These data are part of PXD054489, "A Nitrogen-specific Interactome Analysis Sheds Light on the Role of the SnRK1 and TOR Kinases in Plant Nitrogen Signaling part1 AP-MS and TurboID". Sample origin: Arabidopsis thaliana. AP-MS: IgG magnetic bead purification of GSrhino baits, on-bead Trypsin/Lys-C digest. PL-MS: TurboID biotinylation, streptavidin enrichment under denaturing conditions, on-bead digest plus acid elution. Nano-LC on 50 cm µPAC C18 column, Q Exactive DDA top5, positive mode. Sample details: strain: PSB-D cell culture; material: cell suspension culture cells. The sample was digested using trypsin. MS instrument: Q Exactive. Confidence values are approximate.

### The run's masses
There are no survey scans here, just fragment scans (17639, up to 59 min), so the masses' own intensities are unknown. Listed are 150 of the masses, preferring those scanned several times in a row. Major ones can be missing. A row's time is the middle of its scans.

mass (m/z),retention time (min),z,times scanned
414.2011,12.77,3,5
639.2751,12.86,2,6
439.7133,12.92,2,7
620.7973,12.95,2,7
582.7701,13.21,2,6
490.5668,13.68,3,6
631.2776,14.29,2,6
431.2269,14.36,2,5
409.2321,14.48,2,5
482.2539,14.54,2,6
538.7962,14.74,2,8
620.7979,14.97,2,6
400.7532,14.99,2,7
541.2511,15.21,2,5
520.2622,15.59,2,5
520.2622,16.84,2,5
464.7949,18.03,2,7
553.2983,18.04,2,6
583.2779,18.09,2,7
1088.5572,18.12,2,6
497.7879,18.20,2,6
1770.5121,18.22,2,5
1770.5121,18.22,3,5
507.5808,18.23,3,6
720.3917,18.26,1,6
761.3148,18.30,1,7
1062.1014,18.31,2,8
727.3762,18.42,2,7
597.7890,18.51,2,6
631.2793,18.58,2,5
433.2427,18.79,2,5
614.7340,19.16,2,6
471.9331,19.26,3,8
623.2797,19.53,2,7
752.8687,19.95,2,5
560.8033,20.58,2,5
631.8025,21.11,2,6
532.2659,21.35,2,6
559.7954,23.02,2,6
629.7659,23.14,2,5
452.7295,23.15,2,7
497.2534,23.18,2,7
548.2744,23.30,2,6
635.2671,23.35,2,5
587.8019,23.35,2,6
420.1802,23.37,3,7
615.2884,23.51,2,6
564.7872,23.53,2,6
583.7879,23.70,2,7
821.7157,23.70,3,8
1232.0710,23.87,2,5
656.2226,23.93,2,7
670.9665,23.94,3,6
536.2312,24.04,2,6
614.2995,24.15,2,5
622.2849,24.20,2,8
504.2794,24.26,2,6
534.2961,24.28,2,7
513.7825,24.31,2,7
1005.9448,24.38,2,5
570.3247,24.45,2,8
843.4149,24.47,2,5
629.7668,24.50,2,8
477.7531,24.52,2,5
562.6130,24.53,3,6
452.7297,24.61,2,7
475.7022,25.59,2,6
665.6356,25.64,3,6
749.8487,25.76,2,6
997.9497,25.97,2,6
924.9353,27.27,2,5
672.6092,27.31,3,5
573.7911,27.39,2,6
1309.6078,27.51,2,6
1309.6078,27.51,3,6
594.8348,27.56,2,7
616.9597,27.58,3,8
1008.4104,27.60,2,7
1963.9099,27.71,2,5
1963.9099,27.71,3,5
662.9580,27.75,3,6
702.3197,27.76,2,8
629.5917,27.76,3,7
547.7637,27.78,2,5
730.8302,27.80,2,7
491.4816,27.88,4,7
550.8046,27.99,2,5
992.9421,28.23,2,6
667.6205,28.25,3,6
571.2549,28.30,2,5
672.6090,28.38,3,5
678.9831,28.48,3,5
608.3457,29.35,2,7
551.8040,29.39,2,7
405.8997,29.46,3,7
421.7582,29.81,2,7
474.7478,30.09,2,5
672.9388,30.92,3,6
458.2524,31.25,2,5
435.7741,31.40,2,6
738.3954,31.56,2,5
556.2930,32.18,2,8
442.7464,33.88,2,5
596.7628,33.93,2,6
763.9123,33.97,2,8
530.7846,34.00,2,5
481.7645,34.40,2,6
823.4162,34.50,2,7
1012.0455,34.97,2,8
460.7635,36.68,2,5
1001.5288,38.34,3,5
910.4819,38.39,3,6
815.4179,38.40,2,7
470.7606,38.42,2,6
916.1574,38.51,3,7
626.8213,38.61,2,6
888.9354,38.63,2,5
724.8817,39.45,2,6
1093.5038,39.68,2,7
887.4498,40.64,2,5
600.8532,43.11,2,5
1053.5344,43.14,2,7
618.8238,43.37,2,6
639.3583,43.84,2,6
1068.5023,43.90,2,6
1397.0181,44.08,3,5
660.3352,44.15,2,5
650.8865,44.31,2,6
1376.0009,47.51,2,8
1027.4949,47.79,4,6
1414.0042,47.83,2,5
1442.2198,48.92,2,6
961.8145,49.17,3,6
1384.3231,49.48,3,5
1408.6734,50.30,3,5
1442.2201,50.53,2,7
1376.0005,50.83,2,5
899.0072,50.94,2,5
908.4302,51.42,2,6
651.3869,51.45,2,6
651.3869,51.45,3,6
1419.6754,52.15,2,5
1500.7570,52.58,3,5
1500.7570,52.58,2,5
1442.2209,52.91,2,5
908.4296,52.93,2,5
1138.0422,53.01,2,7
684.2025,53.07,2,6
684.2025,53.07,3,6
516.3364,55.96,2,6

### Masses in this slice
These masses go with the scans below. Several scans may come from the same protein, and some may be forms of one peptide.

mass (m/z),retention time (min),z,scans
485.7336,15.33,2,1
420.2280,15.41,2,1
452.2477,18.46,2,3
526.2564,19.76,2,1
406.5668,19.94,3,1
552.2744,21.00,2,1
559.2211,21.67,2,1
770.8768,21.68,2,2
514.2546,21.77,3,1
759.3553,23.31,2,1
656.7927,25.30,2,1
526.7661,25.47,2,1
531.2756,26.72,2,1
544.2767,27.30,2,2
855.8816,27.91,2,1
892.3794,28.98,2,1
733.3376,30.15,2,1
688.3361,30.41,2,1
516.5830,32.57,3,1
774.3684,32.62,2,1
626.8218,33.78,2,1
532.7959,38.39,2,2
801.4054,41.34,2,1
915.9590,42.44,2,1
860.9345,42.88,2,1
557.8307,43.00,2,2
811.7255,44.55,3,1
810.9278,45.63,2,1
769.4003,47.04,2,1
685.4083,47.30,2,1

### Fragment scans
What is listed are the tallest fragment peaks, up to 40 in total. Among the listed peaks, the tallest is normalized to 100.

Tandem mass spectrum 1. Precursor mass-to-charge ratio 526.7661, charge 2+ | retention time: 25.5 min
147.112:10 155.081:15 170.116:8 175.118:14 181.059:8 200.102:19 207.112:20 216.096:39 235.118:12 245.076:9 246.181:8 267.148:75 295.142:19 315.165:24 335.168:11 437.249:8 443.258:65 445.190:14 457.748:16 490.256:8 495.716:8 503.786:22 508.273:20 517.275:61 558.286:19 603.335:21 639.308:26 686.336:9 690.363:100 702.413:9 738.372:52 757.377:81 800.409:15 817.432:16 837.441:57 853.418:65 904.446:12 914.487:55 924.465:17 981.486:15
Interpreted peaks: y(1) +K at 147.112, y(2) +V at 246.181, y(5) +DEL at 603.335, y(6) +S at 690.363, y(8) +AY at 924.465, y(9) +G at 981.486, b(3) +AGA at 200.102, internal-SDEL at 445.190
Candidates, best first:
* AGAYSDELVK [99%]

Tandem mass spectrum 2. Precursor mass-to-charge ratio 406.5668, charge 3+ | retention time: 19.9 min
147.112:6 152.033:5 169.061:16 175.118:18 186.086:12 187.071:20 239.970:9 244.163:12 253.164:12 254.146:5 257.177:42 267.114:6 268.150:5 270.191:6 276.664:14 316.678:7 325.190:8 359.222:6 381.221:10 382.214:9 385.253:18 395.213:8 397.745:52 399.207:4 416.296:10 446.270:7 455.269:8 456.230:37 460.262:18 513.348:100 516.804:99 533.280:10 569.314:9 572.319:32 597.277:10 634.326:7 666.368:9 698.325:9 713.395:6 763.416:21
Interpreted peaks: y(1) +R at 175.118, y(3) +SH at 399.207, y(4) +G at 456.230, y(5) +L at 569.314, y(6) +P at 666.368, y(7) +P at 763.416, y(7)²⁺ at 382.214, y(8)²⁺ +R at 460.262, y(9)²⁺ +L at 516.804, b(2) +GQ at 186.086, b(4) +LR at 455.269, b(5)²⁺ +P at 276.664, b(6)²⁺ +P at 325.190, y(10)-NH3²⁺ at 572.319, b(2)-NH3 at 169.061, b(5)-NH3²⁺ at 268.150, b(6)-NH3²⁺ at 316.678, internal-LR at 270.191
Candidates, best first:
* GQLRPPLGSHR [99%]

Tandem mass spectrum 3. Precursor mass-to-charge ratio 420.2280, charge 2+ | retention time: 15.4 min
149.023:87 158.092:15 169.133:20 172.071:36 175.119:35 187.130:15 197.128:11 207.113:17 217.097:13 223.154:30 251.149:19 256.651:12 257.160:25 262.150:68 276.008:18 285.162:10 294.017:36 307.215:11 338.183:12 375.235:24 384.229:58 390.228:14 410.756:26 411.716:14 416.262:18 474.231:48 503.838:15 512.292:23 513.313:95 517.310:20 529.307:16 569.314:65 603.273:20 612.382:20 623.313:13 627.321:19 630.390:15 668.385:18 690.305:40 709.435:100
Interpreted peaks: y(1) +R at 175.119, y(2) +S at 262.150, y(3) +I at 375.235, y(4) +H at 512.292, y(4)²⁺ at 256.651, y(5) +G at 569.314, y(5)²⁺ at 285.162, y(6) +V at 668.385, b(2) +GN at 172.071, y(1)-NH3 at 158.092, precursor-NH3²⁺ at 411.716, internal-HIS at 338.183
Candidates, best first:
* GNVGHISR [99%]

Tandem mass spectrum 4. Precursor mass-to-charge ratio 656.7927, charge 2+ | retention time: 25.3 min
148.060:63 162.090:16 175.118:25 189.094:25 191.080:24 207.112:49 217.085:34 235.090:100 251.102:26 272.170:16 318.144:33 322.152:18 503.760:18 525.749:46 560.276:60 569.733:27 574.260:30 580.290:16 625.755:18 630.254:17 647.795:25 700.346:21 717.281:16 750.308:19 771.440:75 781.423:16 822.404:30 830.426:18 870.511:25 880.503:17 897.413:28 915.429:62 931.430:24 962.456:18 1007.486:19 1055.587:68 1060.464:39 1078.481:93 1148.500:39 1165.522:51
Interpreted peaks: y(1) +E at 148.060, y(2) +S at 235.090, y(6) at 750.308, b(6) at 700.346, b(8) +TN at 915.429, b(9) +Y at 1078.481, b(10) +S at 1165.522, y(2)-H2O at 217.085, b(3)-H2O at 318.144, b(8)-H2O at 897.413, b(9)-H2O at 1060.464, b(10)-NH3 at 1148.500, b(10)-H2O²⁺ at 574.260, a(2) at 207.112, precursor-H2O²⁺ at 647.795, internal-YS at 251.102
Candidates, best first:
* FSTLNHTNYSE [99%]

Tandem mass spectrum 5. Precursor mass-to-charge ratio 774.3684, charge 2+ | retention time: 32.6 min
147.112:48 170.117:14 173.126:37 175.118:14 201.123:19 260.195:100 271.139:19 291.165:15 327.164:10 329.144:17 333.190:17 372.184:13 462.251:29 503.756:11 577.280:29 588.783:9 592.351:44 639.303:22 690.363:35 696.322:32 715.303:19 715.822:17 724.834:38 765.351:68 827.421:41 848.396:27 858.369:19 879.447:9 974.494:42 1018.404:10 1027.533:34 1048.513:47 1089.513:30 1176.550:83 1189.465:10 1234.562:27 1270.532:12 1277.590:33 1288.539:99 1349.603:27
Interpreted peaks: y(1) +K at 147.112, y(2) +I at 260.195, y(4) +SD at 462.251, y(5) +D at 577.280, y(6) +L at 690.363, y(7) +H at 827.421, y(8) +F at 974.494, y(9) +D at 1089.513, y(10) +S at 1176.550, y(10)²⁺ at 588.783, y(11) +T at 1277.590, y(11)²⁺ at 639.303, y(12)²⁺ +N at 696.322, y(13)²⁺ +G at 724.834, b(3) +VGN at 271.139, b(4) +T at 372.184, b(8) at 858.369, b(12) at 1288.539, y(13)-H2O²⁺ at 715.822, b(12)-H2O at 1270.532
Candidates, best first:
* VGNTSDFHLDSDIK [99%]

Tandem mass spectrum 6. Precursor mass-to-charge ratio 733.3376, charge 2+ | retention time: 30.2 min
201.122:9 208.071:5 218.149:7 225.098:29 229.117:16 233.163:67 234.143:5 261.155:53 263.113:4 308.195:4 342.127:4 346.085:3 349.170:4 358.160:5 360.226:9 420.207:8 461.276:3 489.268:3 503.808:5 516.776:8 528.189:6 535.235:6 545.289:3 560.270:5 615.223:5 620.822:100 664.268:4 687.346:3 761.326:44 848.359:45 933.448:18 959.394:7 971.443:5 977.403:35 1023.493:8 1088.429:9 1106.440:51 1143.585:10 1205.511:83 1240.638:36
Interpreted peaks: y(2) +SK at 234.143, y(3) +D at 349.170, y(4) +A at 420.207, y(5) +D at 535.235, y(6) +E at 664.268, y(7) +P at 761.326, y(8) +S at 848.359, y(9) +E at 977.403, y(10) +E at 1106.440, y(11) +V at 1205.511, b(2) +FI at 261.155, b(3) +V at 360.226, b(4) +E at 489.268, y(9)-H2O at 959.394, y(10)-H2O at 1088.429, a(2) at 233.163, a(4) at 461.276, internal-VE-CO at 201.122, internal-VE at 229.117, internal-PED at 342.127, internal-VEE at 358.160, internal-PEDAD at 528.189, internal-PEDADS at 615.223
Candidates, best first:
* FIVEESPEDADSK [99%]

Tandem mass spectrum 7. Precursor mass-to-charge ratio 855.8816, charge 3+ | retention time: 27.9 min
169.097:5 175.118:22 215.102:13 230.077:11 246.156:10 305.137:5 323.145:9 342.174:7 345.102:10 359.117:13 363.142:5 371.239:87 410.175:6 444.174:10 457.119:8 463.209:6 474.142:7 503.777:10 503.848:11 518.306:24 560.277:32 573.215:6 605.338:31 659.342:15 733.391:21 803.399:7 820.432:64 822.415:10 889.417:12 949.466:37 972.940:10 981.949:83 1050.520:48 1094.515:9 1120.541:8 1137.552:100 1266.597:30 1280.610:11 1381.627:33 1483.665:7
Interpreted peaks: none
Candidates, best first: unassigned

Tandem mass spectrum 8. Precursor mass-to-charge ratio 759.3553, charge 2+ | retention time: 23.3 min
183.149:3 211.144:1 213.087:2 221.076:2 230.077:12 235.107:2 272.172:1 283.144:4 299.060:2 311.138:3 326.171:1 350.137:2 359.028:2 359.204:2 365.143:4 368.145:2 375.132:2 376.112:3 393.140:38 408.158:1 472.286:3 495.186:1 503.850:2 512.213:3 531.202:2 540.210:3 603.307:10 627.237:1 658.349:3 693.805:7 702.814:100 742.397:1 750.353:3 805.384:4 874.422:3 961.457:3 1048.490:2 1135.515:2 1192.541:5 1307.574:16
Interpreted peaks: y(2) +PR at 272.172, y(3) +S at 359.204, y(4) +I at 472.286, y(6) +GE at 658.349, y(8) +SE at 874.422, y(9) +S at 961.457, y(10) +S at 1048.490, y(11) +S at 1135.515, y(12) +G at 1192.541, y(13) +N[Deamidated] at 1307.574, y(14)²⁺ +P at 702.814, b(2) +IP at 211.144, b(3) +N[Deamidated] at 326.171, y(14)-H2O²⁺ at 693.805, a(2) at 183.149, precursor-H2O²⁺ at 750.353, internal-PN[Deamidated] at 213.087, internal-PN[Deamidated]GSSS at 531.202
Candidates, best first:
* IPN[Deamidated]GSSSSEGEISPR [99%]

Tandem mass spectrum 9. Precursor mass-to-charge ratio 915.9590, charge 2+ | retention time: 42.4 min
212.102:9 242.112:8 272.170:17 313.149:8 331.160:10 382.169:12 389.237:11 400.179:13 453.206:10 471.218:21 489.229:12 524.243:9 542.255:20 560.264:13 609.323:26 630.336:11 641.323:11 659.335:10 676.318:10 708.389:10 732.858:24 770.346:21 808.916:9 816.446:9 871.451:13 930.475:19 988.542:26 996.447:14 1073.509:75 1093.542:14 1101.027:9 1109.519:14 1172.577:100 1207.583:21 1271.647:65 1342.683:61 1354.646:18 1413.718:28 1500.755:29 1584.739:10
Interpreted peaks: y(3) +LEK at 389.237, y(5) +GY at 609.323, y(6) +V at 708.389, y(7) +Y at 871.451, y(9) +SD at 1073.509, y(10) +V at 1172.577, y(11) +V at 1271.647, y(12) +A at 1342.683, y(13) +A at 1413.718, y(14) +S at 1500.755, b(4) at 331.160, b(6) +SA at 489.229, b(7) +A at 560.264, b(8) +V at 659.335, b(3)-H2O at 212.102, b(4)-H2O at 313.149, b(5)-H2O at 400.179, b(6)-H2O at 471.218, b(7)-H2O at 542.255, b(8)-H2O at 641.323
Candidates, best first:
* ASATSAAVVSDYVGYLEK [99%]

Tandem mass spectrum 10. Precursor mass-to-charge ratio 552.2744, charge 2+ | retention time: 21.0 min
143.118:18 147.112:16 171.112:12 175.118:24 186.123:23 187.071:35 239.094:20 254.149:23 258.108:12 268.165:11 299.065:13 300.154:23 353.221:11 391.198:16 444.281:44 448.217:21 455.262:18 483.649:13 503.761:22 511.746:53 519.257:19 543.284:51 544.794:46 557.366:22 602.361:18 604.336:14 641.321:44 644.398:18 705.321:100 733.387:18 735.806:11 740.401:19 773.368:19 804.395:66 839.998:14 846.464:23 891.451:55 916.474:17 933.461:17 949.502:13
Interpreted peaks: y(1) +K at 147.112, y(3) +PM[Oxidation] at 391.198, y(4) +G at 448.217, y(5) +A at 519.257, y(7) +GE at 705.321, y(8) +V at 804.395, b(2) +EG at 187.071, b(3) +I at 300.154, y(5)-CH4SO at 455.262, y(7)-CH4SO at 641.321, internal-GEA at 258.108
Candidates, best first:
* EGIVGEAGPM[Oxidation]K [99%]

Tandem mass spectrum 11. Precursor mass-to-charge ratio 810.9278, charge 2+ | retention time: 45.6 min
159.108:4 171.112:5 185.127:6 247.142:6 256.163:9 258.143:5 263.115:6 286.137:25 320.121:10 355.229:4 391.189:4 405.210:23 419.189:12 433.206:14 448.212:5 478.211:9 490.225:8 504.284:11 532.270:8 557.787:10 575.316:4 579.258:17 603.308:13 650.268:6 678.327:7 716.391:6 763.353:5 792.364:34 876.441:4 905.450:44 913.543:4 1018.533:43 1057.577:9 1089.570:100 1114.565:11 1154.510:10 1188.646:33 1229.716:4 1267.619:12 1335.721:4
Interpreted peaks: y(4) at 478.211, y(5) +T at 579.258, y(6) +V at 678.327, y(7) +N at 792.364, y(8) +L at 905.450, y(9) +L at 1018.533, y(10) +A at 1089.570, y(11) +V at 1188.646, b(2) +LG at 171.112, b(3) +D at 286.137, b(4) +F at 433.206, b(5) +V at 532.270, b(6) +A at 603.308, b(7) +L at 716.391, a(3) at 258.143, a(4) at 405.210, a(6) at 575.316, internal-AL at 185.127, internal-FV at 247.142, internal-GDF at 320.121, internal-GDFV at 419.189
Candidates, best first:
* LGDFVALLNVTSDEK [99%]

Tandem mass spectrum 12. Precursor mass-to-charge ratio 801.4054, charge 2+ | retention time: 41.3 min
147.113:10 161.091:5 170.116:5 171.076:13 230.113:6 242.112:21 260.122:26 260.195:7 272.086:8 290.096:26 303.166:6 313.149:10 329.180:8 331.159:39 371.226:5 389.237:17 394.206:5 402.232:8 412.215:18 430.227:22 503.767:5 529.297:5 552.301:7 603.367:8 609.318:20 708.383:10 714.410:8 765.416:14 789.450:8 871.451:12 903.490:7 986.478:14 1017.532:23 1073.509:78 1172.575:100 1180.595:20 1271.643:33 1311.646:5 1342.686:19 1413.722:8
Compared with scan 9, the neutral mass is about 229.11 Da lighter. The peaks in common include scan 9's y(5), y(6), y(7), y(9), y(10), y(11), y(12) and y(13). Moved by the same mass: scan 9's b(6) to 260.122 (b(3) here), b(7) to 331.159 (b(4) here), b(8) to 430.227 (b(5) here).
Interpreted peaks: y(1) +K at 147.113, y(3) +LE at 389.237, y(4) +Y at 552.301, y(5) +G at 609.318, y(6) +V at 708.383, y(7) +Y at 871.451, y(8) +D at 986.478, y(9) +S at 1073.509, y(10) +V at 1172.575, y(11) +V at 1271.643, y(12) +A at 1342.686, y(13) +A at 1413.722, b(3) +TSA at 260.122, b(4) +A at 331.159, b(5) +V at 430.227, b(6) +V at 529.297, y(3)-H2O at 371.226, b(2)-H2O at 171.076, b(3)-H2O at 242.112, b(4)-H2O at 313.149, b(5)-H2O at 412.215, a(2) at 161.091, a(4) at 303.166, a(5) at 402.232, internal-SAA at 230.113, internal-SAAV at 329.180
Candidates, best first:
* TSAAVVSDYVGYLEK [98%]

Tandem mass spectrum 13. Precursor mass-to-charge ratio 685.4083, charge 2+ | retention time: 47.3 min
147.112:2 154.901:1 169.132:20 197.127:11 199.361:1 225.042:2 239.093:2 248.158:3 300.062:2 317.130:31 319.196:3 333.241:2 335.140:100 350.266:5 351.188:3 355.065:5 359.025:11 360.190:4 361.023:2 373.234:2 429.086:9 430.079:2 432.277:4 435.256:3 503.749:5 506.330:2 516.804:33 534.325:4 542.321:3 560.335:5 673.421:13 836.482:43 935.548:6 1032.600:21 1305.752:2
Interpreted peaks: y(1) +K at 147.112, y(2) +T at 248.158, y(3) +A at 319.196, y(4) +I at 432.277, y(5) +Q at 560.335, y(6) +I at 673.421, y(7) +Y at 836.482, y(8) +V at 935.548, y(9) +P at 1032.600, y(9)²⁺ at 516.804, b(4) at 435.256, b(5) +V at 534.325, y(5)-H2O at 542.321, a(2) at 197.127, a(5) at 506.330, internal-PVY at 360.190
Candidates, best first:
* [Gln->pyro-Glu]-QLLPVYIQIATK [99%]

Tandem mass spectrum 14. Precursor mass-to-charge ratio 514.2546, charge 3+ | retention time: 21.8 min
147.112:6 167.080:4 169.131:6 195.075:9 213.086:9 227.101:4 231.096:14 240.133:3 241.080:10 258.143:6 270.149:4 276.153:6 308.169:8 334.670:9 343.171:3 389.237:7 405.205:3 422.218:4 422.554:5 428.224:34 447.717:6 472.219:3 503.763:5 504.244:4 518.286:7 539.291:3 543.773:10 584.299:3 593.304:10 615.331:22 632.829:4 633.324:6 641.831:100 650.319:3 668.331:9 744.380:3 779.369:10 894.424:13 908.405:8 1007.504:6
Interpreted peaks: y(1) +K at 147.112, y(2) +E at 276.153, y(3) +I at 389.237, y(5) +PE at 615.331, y(5)²⁺ at 308.169, y(6) +E at 744.380, y(9)²⁺ +RGE at 543.773, y(10)²⁺ +V at 593.304, y(11)²⁺ +P at 641.831, y(11)³⁺ at 428.224, b(6) at 668.331, b(6)²⁺ at 334.670, y(2)-H2O at 258.143, y(10)-H2O²⁺ at 584.299, y(11)-H2O²⁺ at 632.829, y(11)-NH3²⁺ at 633.324, b(2)-H2O at 241.080, b(6)-H2O at 650.319, b(7)-H2O at 779.369, b(8)-H2O at 908.405, a(2) at 231.096, internal-EP at 227.101, internal-RGE at 343.171, internal-PVRGE at 539.291
Candidates, best first:
* EEPVRGEEPEIEK [99%]

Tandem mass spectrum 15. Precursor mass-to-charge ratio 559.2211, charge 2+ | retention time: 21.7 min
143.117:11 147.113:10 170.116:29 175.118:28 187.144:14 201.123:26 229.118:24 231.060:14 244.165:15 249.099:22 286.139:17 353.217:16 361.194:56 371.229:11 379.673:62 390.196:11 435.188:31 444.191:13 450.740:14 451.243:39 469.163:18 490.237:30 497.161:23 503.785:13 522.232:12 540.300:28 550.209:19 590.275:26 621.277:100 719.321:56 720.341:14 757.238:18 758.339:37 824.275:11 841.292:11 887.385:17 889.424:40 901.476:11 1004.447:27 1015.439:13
Interpreted peaks: y(1) +R at 175.118, y(2) +W at 361.194, y(3) +E at 490.237, y(4) +M at 621.277, y(5) +H at 758.339, y(5)²⁺ at 379.673, y(6) +E at 887.385, y(6)²⁺ at 444.191, b(2) +DD at 231.060, b(4) +EH at 497.161, b(6) +ME at 757.238, y(6)-H2O²⁺ at 435.188, a(4) at 469.163, precursor-H2O²⁺ at 550.209
Candidates, best first:
* DDEHMEWR [99%]

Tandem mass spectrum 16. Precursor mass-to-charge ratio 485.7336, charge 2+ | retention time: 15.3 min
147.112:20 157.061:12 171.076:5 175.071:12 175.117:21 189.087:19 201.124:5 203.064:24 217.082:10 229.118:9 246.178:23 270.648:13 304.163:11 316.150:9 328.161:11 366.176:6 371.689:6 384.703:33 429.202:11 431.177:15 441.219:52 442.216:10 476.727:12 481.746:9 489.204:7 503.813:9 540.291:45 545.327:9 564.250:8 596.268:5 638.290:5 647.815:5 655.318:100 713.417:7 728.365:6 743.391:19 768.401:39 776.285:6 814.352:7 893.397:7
Interpreted peaks: y(1) +R at 175.117, y(2) +E at 304.163, y(3) +H at 441.219, y(4) +V at 540.291, y(4)²⁺ at 270.648, y(5) +D at 655.318, y(5)²⁺ at 328.161, y(6) +L at 768.401, y(6)²⁺ at 384.703, y(7)²⁺ +D at 442.216, b(2) +SD at 203.064, b(3) +L at 316.150, b(4) +D at 431.177, y(5)-NH3 at 638.290, a(2) at 175.071, precursor-H2O²⁺ at 476.727, internal-DL-CO at 201.124, internal-DL at 229.118, internal-VHE at 366.176
Candidates, best first:
* SDLDVHER [99%]

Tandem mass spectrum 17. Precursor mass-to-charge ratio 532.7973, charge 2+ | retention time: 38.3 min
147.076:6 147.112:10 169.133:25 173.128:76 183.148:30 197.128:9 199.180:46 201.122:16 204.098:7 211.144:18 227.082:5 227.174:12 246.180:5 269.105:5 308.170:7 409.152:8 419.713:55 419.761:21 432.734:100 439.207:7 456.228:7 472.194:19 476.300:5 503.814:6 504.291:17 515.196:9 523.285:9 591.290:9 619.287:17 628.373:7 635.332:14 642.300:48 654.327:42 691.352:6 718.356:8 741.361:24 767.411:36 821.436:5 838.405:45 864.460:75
Interpreted peaks: y(1) +K at 147.112, y(2) +V at 246.180, y(4) +NY at 523.285, y(5) +M at 654.327, y(6) +L at 767.411, y(7) +P at 864.460, y(7)²⁺ at 432.734, b(2) +TV at 201.122, a(2) at 173.128, internal-VP-CO at 169.133, internal-PL-CO at 183.148, internal-VP at 197.128, internal-PL at 211.144, internal-MNY at 409.152, internal-PLMN at 456.228, internal-PLMNY at 619.287, internal-PLMNYV at 718.356
Candidates, best first:
* TVPLMNYVK [90%]

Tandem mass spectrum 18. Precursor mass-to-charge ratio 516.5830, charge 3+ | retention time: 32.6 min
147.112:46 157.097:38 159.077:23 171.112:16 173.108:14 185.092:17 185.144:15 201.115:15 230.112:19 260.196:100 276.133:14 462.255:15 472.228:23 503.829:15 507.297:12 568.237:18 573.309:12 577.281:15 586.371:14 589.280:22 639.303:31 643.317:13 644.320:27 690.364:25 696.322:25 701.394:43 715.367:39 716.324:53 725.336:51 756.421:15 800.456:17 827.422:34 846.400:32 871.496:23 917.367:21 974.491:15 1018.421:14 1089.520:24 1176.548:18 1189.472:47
The same neutral mass as scan 5, in a different charge state and at about the same time. Recurring here: that scan's y(5), y(6), y(7), y(8), y(9), y(10), y(11)²⁺ and y(12)²⁺.
Interpreted peaks: y(1) +K at 147.112, y(2) +I at 260.196, y(4) +SD at 462.255, y(5) +D at 577.281, y(6) +L at 690.364, y(7) +H at 827.422, y(8) +F at 974.491, y(9) +D at 1089.520, y(10) +S at 1176.548, y(11)²⁺ +T at 639.303, y(12)²⁺ +N at 696.322, b(2) +VG at 157.097, y(13)-NH3²⁺ at 716.324
Candidates, best first:
* VGNTSDFHLDSDIK [99%]

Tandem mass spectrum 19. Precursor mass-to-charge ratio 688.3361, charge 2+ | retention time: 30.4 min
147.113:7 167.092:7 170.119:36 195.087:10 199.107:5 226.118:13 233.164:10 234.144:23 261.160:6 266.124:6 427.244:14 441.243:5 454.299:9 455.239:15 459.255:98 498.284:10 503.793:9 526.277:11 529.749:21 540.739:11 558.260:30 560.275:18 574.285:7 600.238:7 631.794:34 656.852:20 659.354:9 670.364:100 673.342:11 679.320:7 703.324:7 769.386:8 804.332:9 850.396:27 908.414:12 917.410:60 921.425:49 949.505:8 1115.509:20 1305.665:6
Interpreted peaks: y(1) +K at 147.113, y(2) +S at 234.144, y(4) +PQ at 459.255, y(5) +D at 574.285, y(6) +E at 703.324, y(7) +F at 850.396, y(8) +A at 921.425, y(9)²⁺ +H at 529.749, y(10) +G at 1115.509, y(10)²⁺ at 558.260, y(11)²⁺ +F at 631.794, b(2) +IF at 261.160, b(4) +GH at 455.239, b(5) +A at 526.277, b(6) +F at 673.342, b(8) +ED at 917.410, y(4)-H2O at 441.243, a(2) at 233.164, a(4) at 427.244, a(5) at 498.284, internal-GH-CO at 167.092, internal-GH at 195.087, internal-PQ at 226.118, internal-GHA at 266.124
Candidates, best first:
* IFGHAFEDPQSK [99%]

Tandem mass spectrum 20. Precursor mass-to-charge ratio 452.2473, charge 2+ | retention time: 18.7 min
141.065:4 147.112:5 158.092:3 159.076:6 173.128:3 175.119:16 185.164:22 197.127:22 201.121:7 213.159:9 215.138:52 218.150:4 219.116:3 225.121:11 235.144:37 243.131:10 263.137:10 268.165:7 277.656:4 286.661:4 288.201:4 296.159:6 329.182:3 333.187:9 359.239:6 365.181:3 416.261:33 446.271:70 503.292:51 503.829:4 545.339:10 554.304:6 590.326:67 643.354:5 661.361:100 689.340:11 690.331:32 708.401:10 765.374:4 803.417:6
Interpreted peaks: y(1) +R at 175.119, y(2) +I at 288.201, y(3) +A at 359.239, y(4) +G at 416.261, y(5) +S at 503.292, y(6) +S at 590.326, y(7) +A at 661.361, b(2) +EL at 243.131, y(1)-NH3 at 158.092, y(6)-H2O²⁺ at 286.661, y(7)-H2O at 643.354, b(2)-H2O at 225.121, b(3)-H2O at 296.159, a(2) at 215.138, internal-AS-H2O at 141.065, internal-AS at 159.076, internal-SGAI at 329.182
Candidates, best first:
* ELASSGAIR [99%]

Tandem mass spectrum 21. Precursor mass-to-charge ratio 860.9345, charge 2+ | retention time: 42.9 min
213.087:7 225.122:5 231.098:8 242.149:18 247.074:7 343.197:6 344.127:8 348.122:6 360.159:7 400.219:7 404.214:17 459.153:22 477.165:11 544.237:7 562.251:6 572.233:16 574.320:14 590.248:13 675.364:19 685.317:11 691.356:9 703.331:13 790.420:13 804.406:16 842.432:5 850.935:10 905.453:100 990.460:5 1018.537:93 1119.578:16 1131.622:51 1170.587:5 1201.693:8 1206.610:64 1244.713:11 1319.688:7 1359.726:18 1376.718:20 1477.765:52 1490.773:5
Interpreted peaks: y(4) at 404.214, y(6) +GI at 574.320, y(7) +T at 675.364, y(8) +E at 804.406, y(9) +T at 905.453, y(10) +I at 1018.537, y(11) +L at 1131.622, y(12) +L at 1244.713, y(13) +D at 1359.726, y(14) +M at 1490.773, b(2) +ET at 231.098, b(4) +MD at 477.165, b(5) +L at 590.248, b(6) +L at 703.331, b(2)-H2O at 213.087, b(3)-H2O at 344.127, b(4)-H2O at 459.153, b(5)-H2O at 572.233, b(6)-H2O at 685.317, a(5) at 562.251, internal-IGA at 242.149, internal-MD at 247.074, internal-TMD at 348.122, internal-MDL at 360.159
Candidates, best first:
* ETMDLLITETGIGAEK [99%]

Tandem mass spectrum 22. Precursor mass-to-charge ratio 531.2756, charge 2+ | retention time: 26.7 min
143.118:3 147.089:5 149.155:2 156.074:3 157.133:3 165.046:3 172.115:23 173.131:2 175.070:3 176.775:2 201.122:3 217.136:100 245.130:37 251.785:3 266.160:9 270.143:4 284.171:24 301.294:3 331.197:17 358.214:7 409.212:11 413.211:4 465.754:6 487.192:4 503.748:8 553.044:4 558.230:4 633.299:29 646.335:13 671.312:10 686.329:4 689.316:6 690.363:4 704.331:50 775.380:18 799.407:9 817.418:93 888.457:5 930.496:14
Interpreted peaks: y(2) +HK at 284.171, y(3) +E at 413.211, y(5) +GY at 633.299, y(6) +A at 704.331, y(7) +L at 817.418, y(7)²⁺ at 409.212, y(8) +I at 930.496, y(8)²⁺ at 465.754, b(2) +MI at 245.130, b(3) +L at 358.214, y(2)-H2O at 266.160, y(7)-H2O at 799.407, a(2) at 217.136, internal-GYEH at 487.192
Candidates, best first:
* MILAGYEHK [99%]

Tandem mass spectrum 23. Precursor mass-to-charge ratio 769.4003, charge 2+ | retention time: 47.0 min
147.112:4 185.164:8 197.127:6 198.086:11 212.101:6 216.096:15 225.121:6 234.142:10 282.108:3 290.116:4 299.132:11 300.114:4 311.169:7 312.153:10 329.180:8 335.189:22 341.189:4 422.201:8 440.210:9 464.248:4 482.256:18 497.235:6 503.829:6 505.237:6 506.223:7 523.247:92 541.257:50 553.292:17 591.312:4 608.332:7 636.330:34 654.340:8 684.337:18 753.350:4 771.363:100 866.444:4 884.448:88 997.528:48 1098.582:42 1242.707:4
Interpreted peaks: y(1) +K at 147.112, y(2) +S at 234.142, y(3) +T at 335.189, y(4) +F at 482.256, y(5) +A at 553.292, y(6) +M at 684.337, y(7) +S at 771.363, y(8) +I at 884.448, y(9) +L at 997.528, y(10) +T at 1098.582, b(2) +[Gln->pyro-Glu]-QL at 225.121, b(3) +S at 312.153, b(4) +Q at 440.210, b(5) +T at 541.257, b(6) +L at 654.340, y(4)-H2O at 464.248, y(7)-H2O at 753.350, y(8)-H2O at 866.444, b(4)-H2O at 422.201, b(5)-H2O at 523.247, b(6)-H2O at 636.330, a(2) at 197.127, internal-SQ-H2O at 198.086, internal-SQ at 216.096, internal-SMA at 290.116, internal-LSQ-H2O at 311.169, internal-LSQ at 329.180
Candidates, best first:
* [Gln->pyro-Glu]-QLSQTLISMAFTSK [99%]

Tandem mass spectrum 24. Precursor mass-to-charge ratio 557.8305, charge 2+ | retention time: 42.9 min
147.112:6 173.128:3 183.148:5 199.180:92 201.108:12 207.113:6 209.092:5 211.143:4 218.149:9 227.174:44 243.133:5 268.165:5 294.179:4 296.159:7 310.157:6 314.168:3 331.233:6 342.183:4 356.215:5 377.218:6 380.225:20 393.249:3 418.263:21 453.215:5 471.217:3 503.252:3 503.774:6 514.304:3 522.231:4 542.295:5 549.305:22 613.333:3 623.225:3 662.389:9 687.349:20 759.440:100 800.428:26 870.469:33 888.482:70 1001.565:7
Interpreted peaks: y(1) +K at 147.112, y(2) +A at 218.149, y(3) +L at 331.233, y(4) +S at 418.263, y(5) +M at 549.305, y(6) +L at 662.389, y(7) +P at 759.440, y(7)²⁺ at 380.225, y(8) +E at 888.482, y(9) +I at 1001.565, b(2) +LI at 227.174, b(3) +E at 356.215, y(8)-H2O at 870.469, a(2) at 199.180, internal-PL-CO at 183.148, internal-PL at 211.143, internal-IE at 243.133, internal-PLM at 342.183, internal-PLMSL at 542.295, internal-PLMSLA at 613.333
Candidates, best first:
* LIEPLMSLAK [99%]

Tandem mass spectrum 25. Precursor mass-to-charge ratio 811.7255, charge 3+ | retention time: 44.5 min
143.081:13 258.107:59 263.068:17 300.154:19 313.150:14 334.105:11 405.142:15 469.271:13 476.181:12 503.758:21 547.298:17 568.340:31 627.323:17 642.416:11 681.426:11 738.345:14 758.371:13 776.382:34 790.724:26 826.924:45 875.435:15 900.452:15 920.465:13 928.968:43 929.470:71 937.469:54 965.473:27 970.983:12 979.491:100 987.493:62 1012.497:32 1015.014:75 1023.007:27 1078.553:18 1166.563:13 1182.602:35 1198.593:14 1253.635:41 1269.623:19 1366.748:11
Interpreted peaks: y(4) at 547.298, y(7) +VND at 875.435, y(8) +H at 1012.497, y(10) +GL at 1182.602, y(11) +A at 1253.635, y(11)²⁺ at 627.323, y(15)²⁺ at 826.924, y(16)²⁺ +F at 900.452, y(17)²⁺ +G at 928.968, y(18)²⁺ +T at 979.491, y(19)²⁺ +A at 1015.014, b(2) +AA at 143.081, b(3) +D at 258.107, b(4) +M[Oxidation] at 405.142, b(5) +A at 476.181, y(17)-NH3²⁺ at 920.465, y(18)-NH3²⁺ at 970.983, internal-DM[Oxidation] at 263.068, internal-ADM[Oxidation] at 334.105, y(17)²⁺ isotope at 929.470
Candidates, best first:
* AADM[Oxidation]ATGFTNALAGLHVNDMIQR [99%]

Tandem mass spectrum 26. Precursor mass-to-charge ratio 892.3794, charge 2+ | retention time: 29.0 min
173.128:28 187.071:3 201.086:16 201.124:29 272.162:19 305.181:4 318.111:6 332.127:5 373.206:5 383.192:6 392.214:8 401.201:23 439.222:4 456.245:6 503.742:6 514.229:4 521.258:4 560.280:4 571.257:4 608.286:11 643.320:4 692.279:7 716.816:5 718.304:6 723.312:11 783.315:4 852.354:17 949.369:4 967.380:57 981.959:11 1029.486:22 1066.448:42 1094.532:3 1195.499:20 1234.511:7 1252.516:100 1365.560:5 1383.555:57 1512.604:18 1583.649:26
Interpreted peaks: y(3) +SAK at 305.181, y(4) +S at 392.214, y(5) +E at 521.258, y(6) +S at 608.286, y(7) +D at 723.312, y(8) +E at 852.354, y(9) +D at 967.380, y(10) +V at 1066.448, y(11) +E at 1195.499, y(12) +G at 1252.516, y(13) +M at 1383.555, y(13)²⁺ at 692.279, y(14) +E at 1512.604, y(15) +A at 1583.649, b(2) +SI at 201.124, b(3) +A at 272.162, b(4) +E at 401.201, b(7) +MGE at 718.304, y(9)-H2O at 949.369, y(12)-H2O at 1234.511, y(13)-H2O at 1365.560, y(15)-H2O²⁺ at 783.315, b(4)-H2O at 383.192, b(5)-H2O at 514.229, b(6)-H2O at 571.257, a(2) at 173.128, a(4) at 373.206, internal-GE at 187.071, internal-AE at 201.086, internal-EMG at 318.111, internal-AEM at 332.127
Candidates, best first:
* SIAEMGEVDEDSESSAK [99%]

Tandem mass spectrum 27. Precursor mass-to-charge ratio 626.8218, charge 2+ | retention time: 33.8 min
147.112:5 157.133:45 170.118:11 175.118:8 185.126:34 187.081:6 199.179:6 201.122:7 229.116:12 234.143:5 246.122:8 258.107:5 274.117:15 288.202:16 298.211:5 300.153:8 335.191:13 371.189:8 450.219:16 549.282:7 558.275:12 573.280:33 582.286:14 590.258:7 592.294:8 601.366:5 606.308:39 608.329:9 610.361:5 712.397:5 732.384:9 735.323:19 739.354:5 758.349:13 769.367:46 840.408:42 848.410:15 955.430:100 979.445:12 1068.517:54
Interpreted peaks: y(1) +K at 147.112, y(2) +S at 234.143, y(3) +T at 335.191, y(4) +D at 450.219, y(5) +V at 549.282, y(6) +G at 606.308, y(7) +Y at 769.367, y(8) +A at 840.408, y(9) +D at 955.430, y(10) +I at 1068.517, b(2) +AL at 185.126, b(3) +I at 298.211, y(11)-H2O²⁺ at 582.286, a(2) at 157.133, internal-ID-CO at 201.122, internal-ID at 229.116, internal-IDA at 300.153
Candidates, best first:
* ALIDAYGVDTSK [99%]

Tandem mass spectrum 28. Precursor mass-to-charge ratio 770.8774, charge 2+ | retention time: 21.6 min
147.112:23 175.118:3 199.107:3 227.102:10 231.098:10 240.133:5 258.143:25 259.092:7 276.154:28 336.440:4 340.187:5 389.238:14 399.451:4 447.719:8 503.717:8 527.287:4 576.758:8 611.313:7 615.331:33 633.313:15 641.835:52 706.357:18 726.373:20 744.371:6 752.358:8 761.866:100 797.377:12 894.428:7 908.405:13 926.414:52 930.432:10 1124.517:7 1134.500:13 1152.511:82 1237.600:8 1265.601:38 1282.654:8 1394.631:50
Same neutral mass as scan 14, at another charge and at about the same time. Shared peaks include scan 14's y(1), y(2), y(3), y(5), y(6) and y(11)²⁺.
Interpreted peaks: y(1) +K at 147.112, y(2) +E at 276.154, y(3) +I at 389.238, y(5) +PE at 615.331, y(6) +E at 744.371, y(8) +GE at 930.432, y(11) +PVR at 1282.654, y(11)²⁺ at 641.835, y(12)²⁺ +E at 706.357, b(2) +EE at 259.092, b(5) +PVR at 611.313, b(7) +GE at 797.377, b(8) +E at 926.414, b(10) +PE at 1152.511, b(10)²⁺ at 576.758, b(11) +I at 1265.601, b(11)²⁺ at 633.313, b(12) +E at 1394.631, y(2)-H2O at 258.143, y(6)-H2O at 726.373, b(8)-H2O at 908.405, b(10)-H2O at 1134.500, a(2) at 231.098, a(10) at 1124.517, a(11) at 1237.600, precursor-H2O²⁺ at 761.866, internal-EP-CO at 199.107, internal-EP at 227.102, internal-PEI at 340.187
Candidates, best first:
* EEPVRGEEPEIEK [99%]

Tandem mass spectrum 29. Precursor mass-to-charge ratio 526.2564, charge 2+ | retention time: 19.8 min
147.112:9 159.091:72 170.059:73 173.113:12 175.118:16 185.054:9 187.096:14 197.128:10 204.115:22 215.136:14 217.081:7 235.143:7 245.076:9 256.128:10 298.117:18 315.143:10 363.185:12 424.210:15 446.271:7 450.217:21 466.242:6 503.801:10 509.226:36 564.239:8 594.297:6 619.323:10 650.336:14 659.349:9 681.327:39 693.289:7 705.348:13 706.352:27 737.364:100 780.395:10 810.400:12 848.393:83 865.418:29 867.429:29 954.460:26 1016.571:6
Interpreted peaks: y(1) +K at 147.112, y(3) +SE at 363.185, y(4) +S at 450.217, y(6) +SI at 650.336, y(7) +S at 737.364, y(8) +Q at 865.418, b(2) +WQ at 315.143, y(8)-NH3 at 848.393, y(8)-H2O²⁺ at 424.210, b(2)-NH3 at 298.117, internal-SE at 217.081, immonium W at 159.091
Candidates, best first:
* WQSSISSEK [99%]

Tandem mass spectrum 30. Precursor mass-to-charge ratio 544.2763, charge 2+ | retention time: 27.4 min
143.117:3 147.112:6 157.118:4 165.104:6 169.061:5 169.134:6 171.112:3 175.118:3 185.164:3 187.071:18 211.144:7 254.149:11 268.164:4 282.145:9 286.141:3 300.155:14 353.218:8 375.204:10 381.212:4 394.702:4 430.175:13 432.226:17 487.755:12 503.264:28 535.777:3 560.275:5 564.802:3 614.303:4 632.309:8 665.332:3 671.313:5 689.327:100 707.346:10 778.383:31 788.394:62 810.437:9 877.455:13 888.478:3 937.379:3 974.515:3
Against scan 10, the neutral mass is about 16.00 Da lighter. Recurring here: scan 10's b(2), b(3) and y(1). Moved by the same mass: that scan's y(3) to 375.204, y(4) to 432.226, y(5) to 503.264, y(7) to 689.327, y(8) to 788.394.
Interpreted peaks: y(1) +K at 147.112, y(3) +PM at 375.204, y(4) +G at 432.226, y(5) +A at 503.264, y(6) +E at 632.309, y(7) +G at 689.327, y(8) +V at 788.394, y(8)²⁺ at 394.702, b(2) +EG at 187.071, b(3) +I at 300.155, y(7)-H2O at 671.313, b(2)-H2O at 169.061, b(3)-H2O at 282.145, b(4)-H2O at 381.212, internal-GI-CO at 143.117, internal-GI at 171.112, internal-VGE at 286.141
Candidates, best first:
* EGIVGEAGPMK [99%]

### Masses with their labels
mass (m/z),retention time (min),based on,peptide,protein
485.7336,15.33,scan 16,SDLDVHER,SKD1
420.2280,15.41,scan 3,GNVGHISR,SIT4 phosphatase-associated family protein (F4J5I0)
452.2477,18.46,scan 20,ELASSGAIR,SIT4 phosphatase-associated family protein (F4J5I0)
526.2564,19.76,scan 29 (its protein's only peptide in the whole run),WQSSISSEK,ATI1 (rests on one peptide)
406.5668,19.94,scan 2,GQLRPPLGSHR,SIT4 phosphatase-associated family protein (F4J5I0)
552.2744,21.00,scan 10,EGIVGEAGPM[Oxidation]K,SIT4 phosphatase-associated family protein (F4J5I0)
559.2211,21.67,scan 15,DDEHMEWR,PCFS4
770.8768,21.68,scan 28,EEPVRGEEPEIEK,DUF7798 domain-containing protein (A0A178VMJ6)
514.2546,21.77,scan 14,EEPVRGEEPEIEK,DUF7798 domain-containing protein (A0A178VMJ6)
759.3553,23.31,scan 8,IPN[Deamidated]GSSSSEGEISPR,SIT4 phosphatase-associated family protein (F4J5I0)
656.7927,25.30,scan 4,FSTLNHTNYSE,ACC1
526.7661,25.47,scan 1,AGAYSDELVK,FBA3
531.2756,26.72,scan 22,MILAGYEHK,ACC1
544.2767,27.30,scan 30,EGIVGEAGPMK,SIT4 phosphatase-associated family protein (F4J5I0)
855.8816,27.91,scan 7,unknown,-
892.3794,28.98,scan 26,SIAEMGEVDEDSESSAK,DUF7798 domain-containing protein (A0A178VMJ6)
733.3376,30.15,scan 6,FIVEESPEDADSK,SIT4 phosphatase-associated family protein (F4J5I0)
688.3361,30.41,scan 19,IFGHAFEDPQSK,SIT4 phosphatase-associated family protein (F4J5I0)
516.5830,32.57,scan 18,VGNTSDFHLDSDIK,PCFS4
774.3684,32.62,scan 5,VGNTSDFHLDSDIK,PCFS4
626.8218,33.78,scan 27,ALIDAYGVDTSK,PCFS4
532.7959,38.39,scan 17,TVPLMNYVK,SIT4 phosphatase-associated family protein (F4J5I0)
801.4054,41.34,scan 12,TSAAVVSDYVGYLEK,ACC1
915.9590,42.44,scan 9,ASATSAAVVSDYVGYLEK,ACC1
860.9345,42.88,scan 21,ETMDLLITETGIGAEK,DUF7798 domain-containing protein (A0A178VMJ6)
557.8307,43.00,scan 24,LIEPLMSLAK,ACC1
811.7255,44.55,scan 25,AADM[Oxidation]ATGFTNALAGLHVNDMIQR,DUF7798 domain-containing protein (A0A178VMJ6)
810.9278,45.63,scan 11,LGDFVALLNVTSDEK,SIT4 phosphatase-associated family protein (F4J5I0)
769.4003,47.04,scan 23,[Gln->pyro-Glu]-QLSQTLISMAFTSK,ACC1
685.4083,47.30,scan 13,[Gln->pyro-Glu]-QLLPVYIQIATK,ACC1

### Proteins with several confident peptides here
- Scans 2, 3, 6, 8, 10, 11, 17, 19, 20 and 30: 9 peptides of SIT4 phosphatase-associated family protein (At3g45190, F4J5I0). These scans cover residues 61-73, 137-145, 241-252, 305-319, 326-336, 357-365, 441-448, 697-711 and 743-753 of its 789 residues.
- Scans 4, 9, 12, 13, 22, 23 and 24: 7 peptides of Acetyl-CoA carboxylase 1 (ACC1, Q38970). These scans cover residues 565-582, 787-795, 882-891, 981-991, 1329-1342 and 2090-2101 of its 2254 residues.
- Scans 5, 15, 18 and 27: 3 peptides of Polyadenylation and cleavage factor homolog 4 (PCFS4, Q0WPF2). These scans cover residues 291-298, 314-325 and 389-402 of its 808 residues.
- Scans 14, 21, 25, 26 and 28: 4 peptides of DUF7798 domain-containing protein (At2g15860, A0A178VMJ6). These scans cover residues 17-29, 79-95, 210-225 and 334-356 of its 512 residues.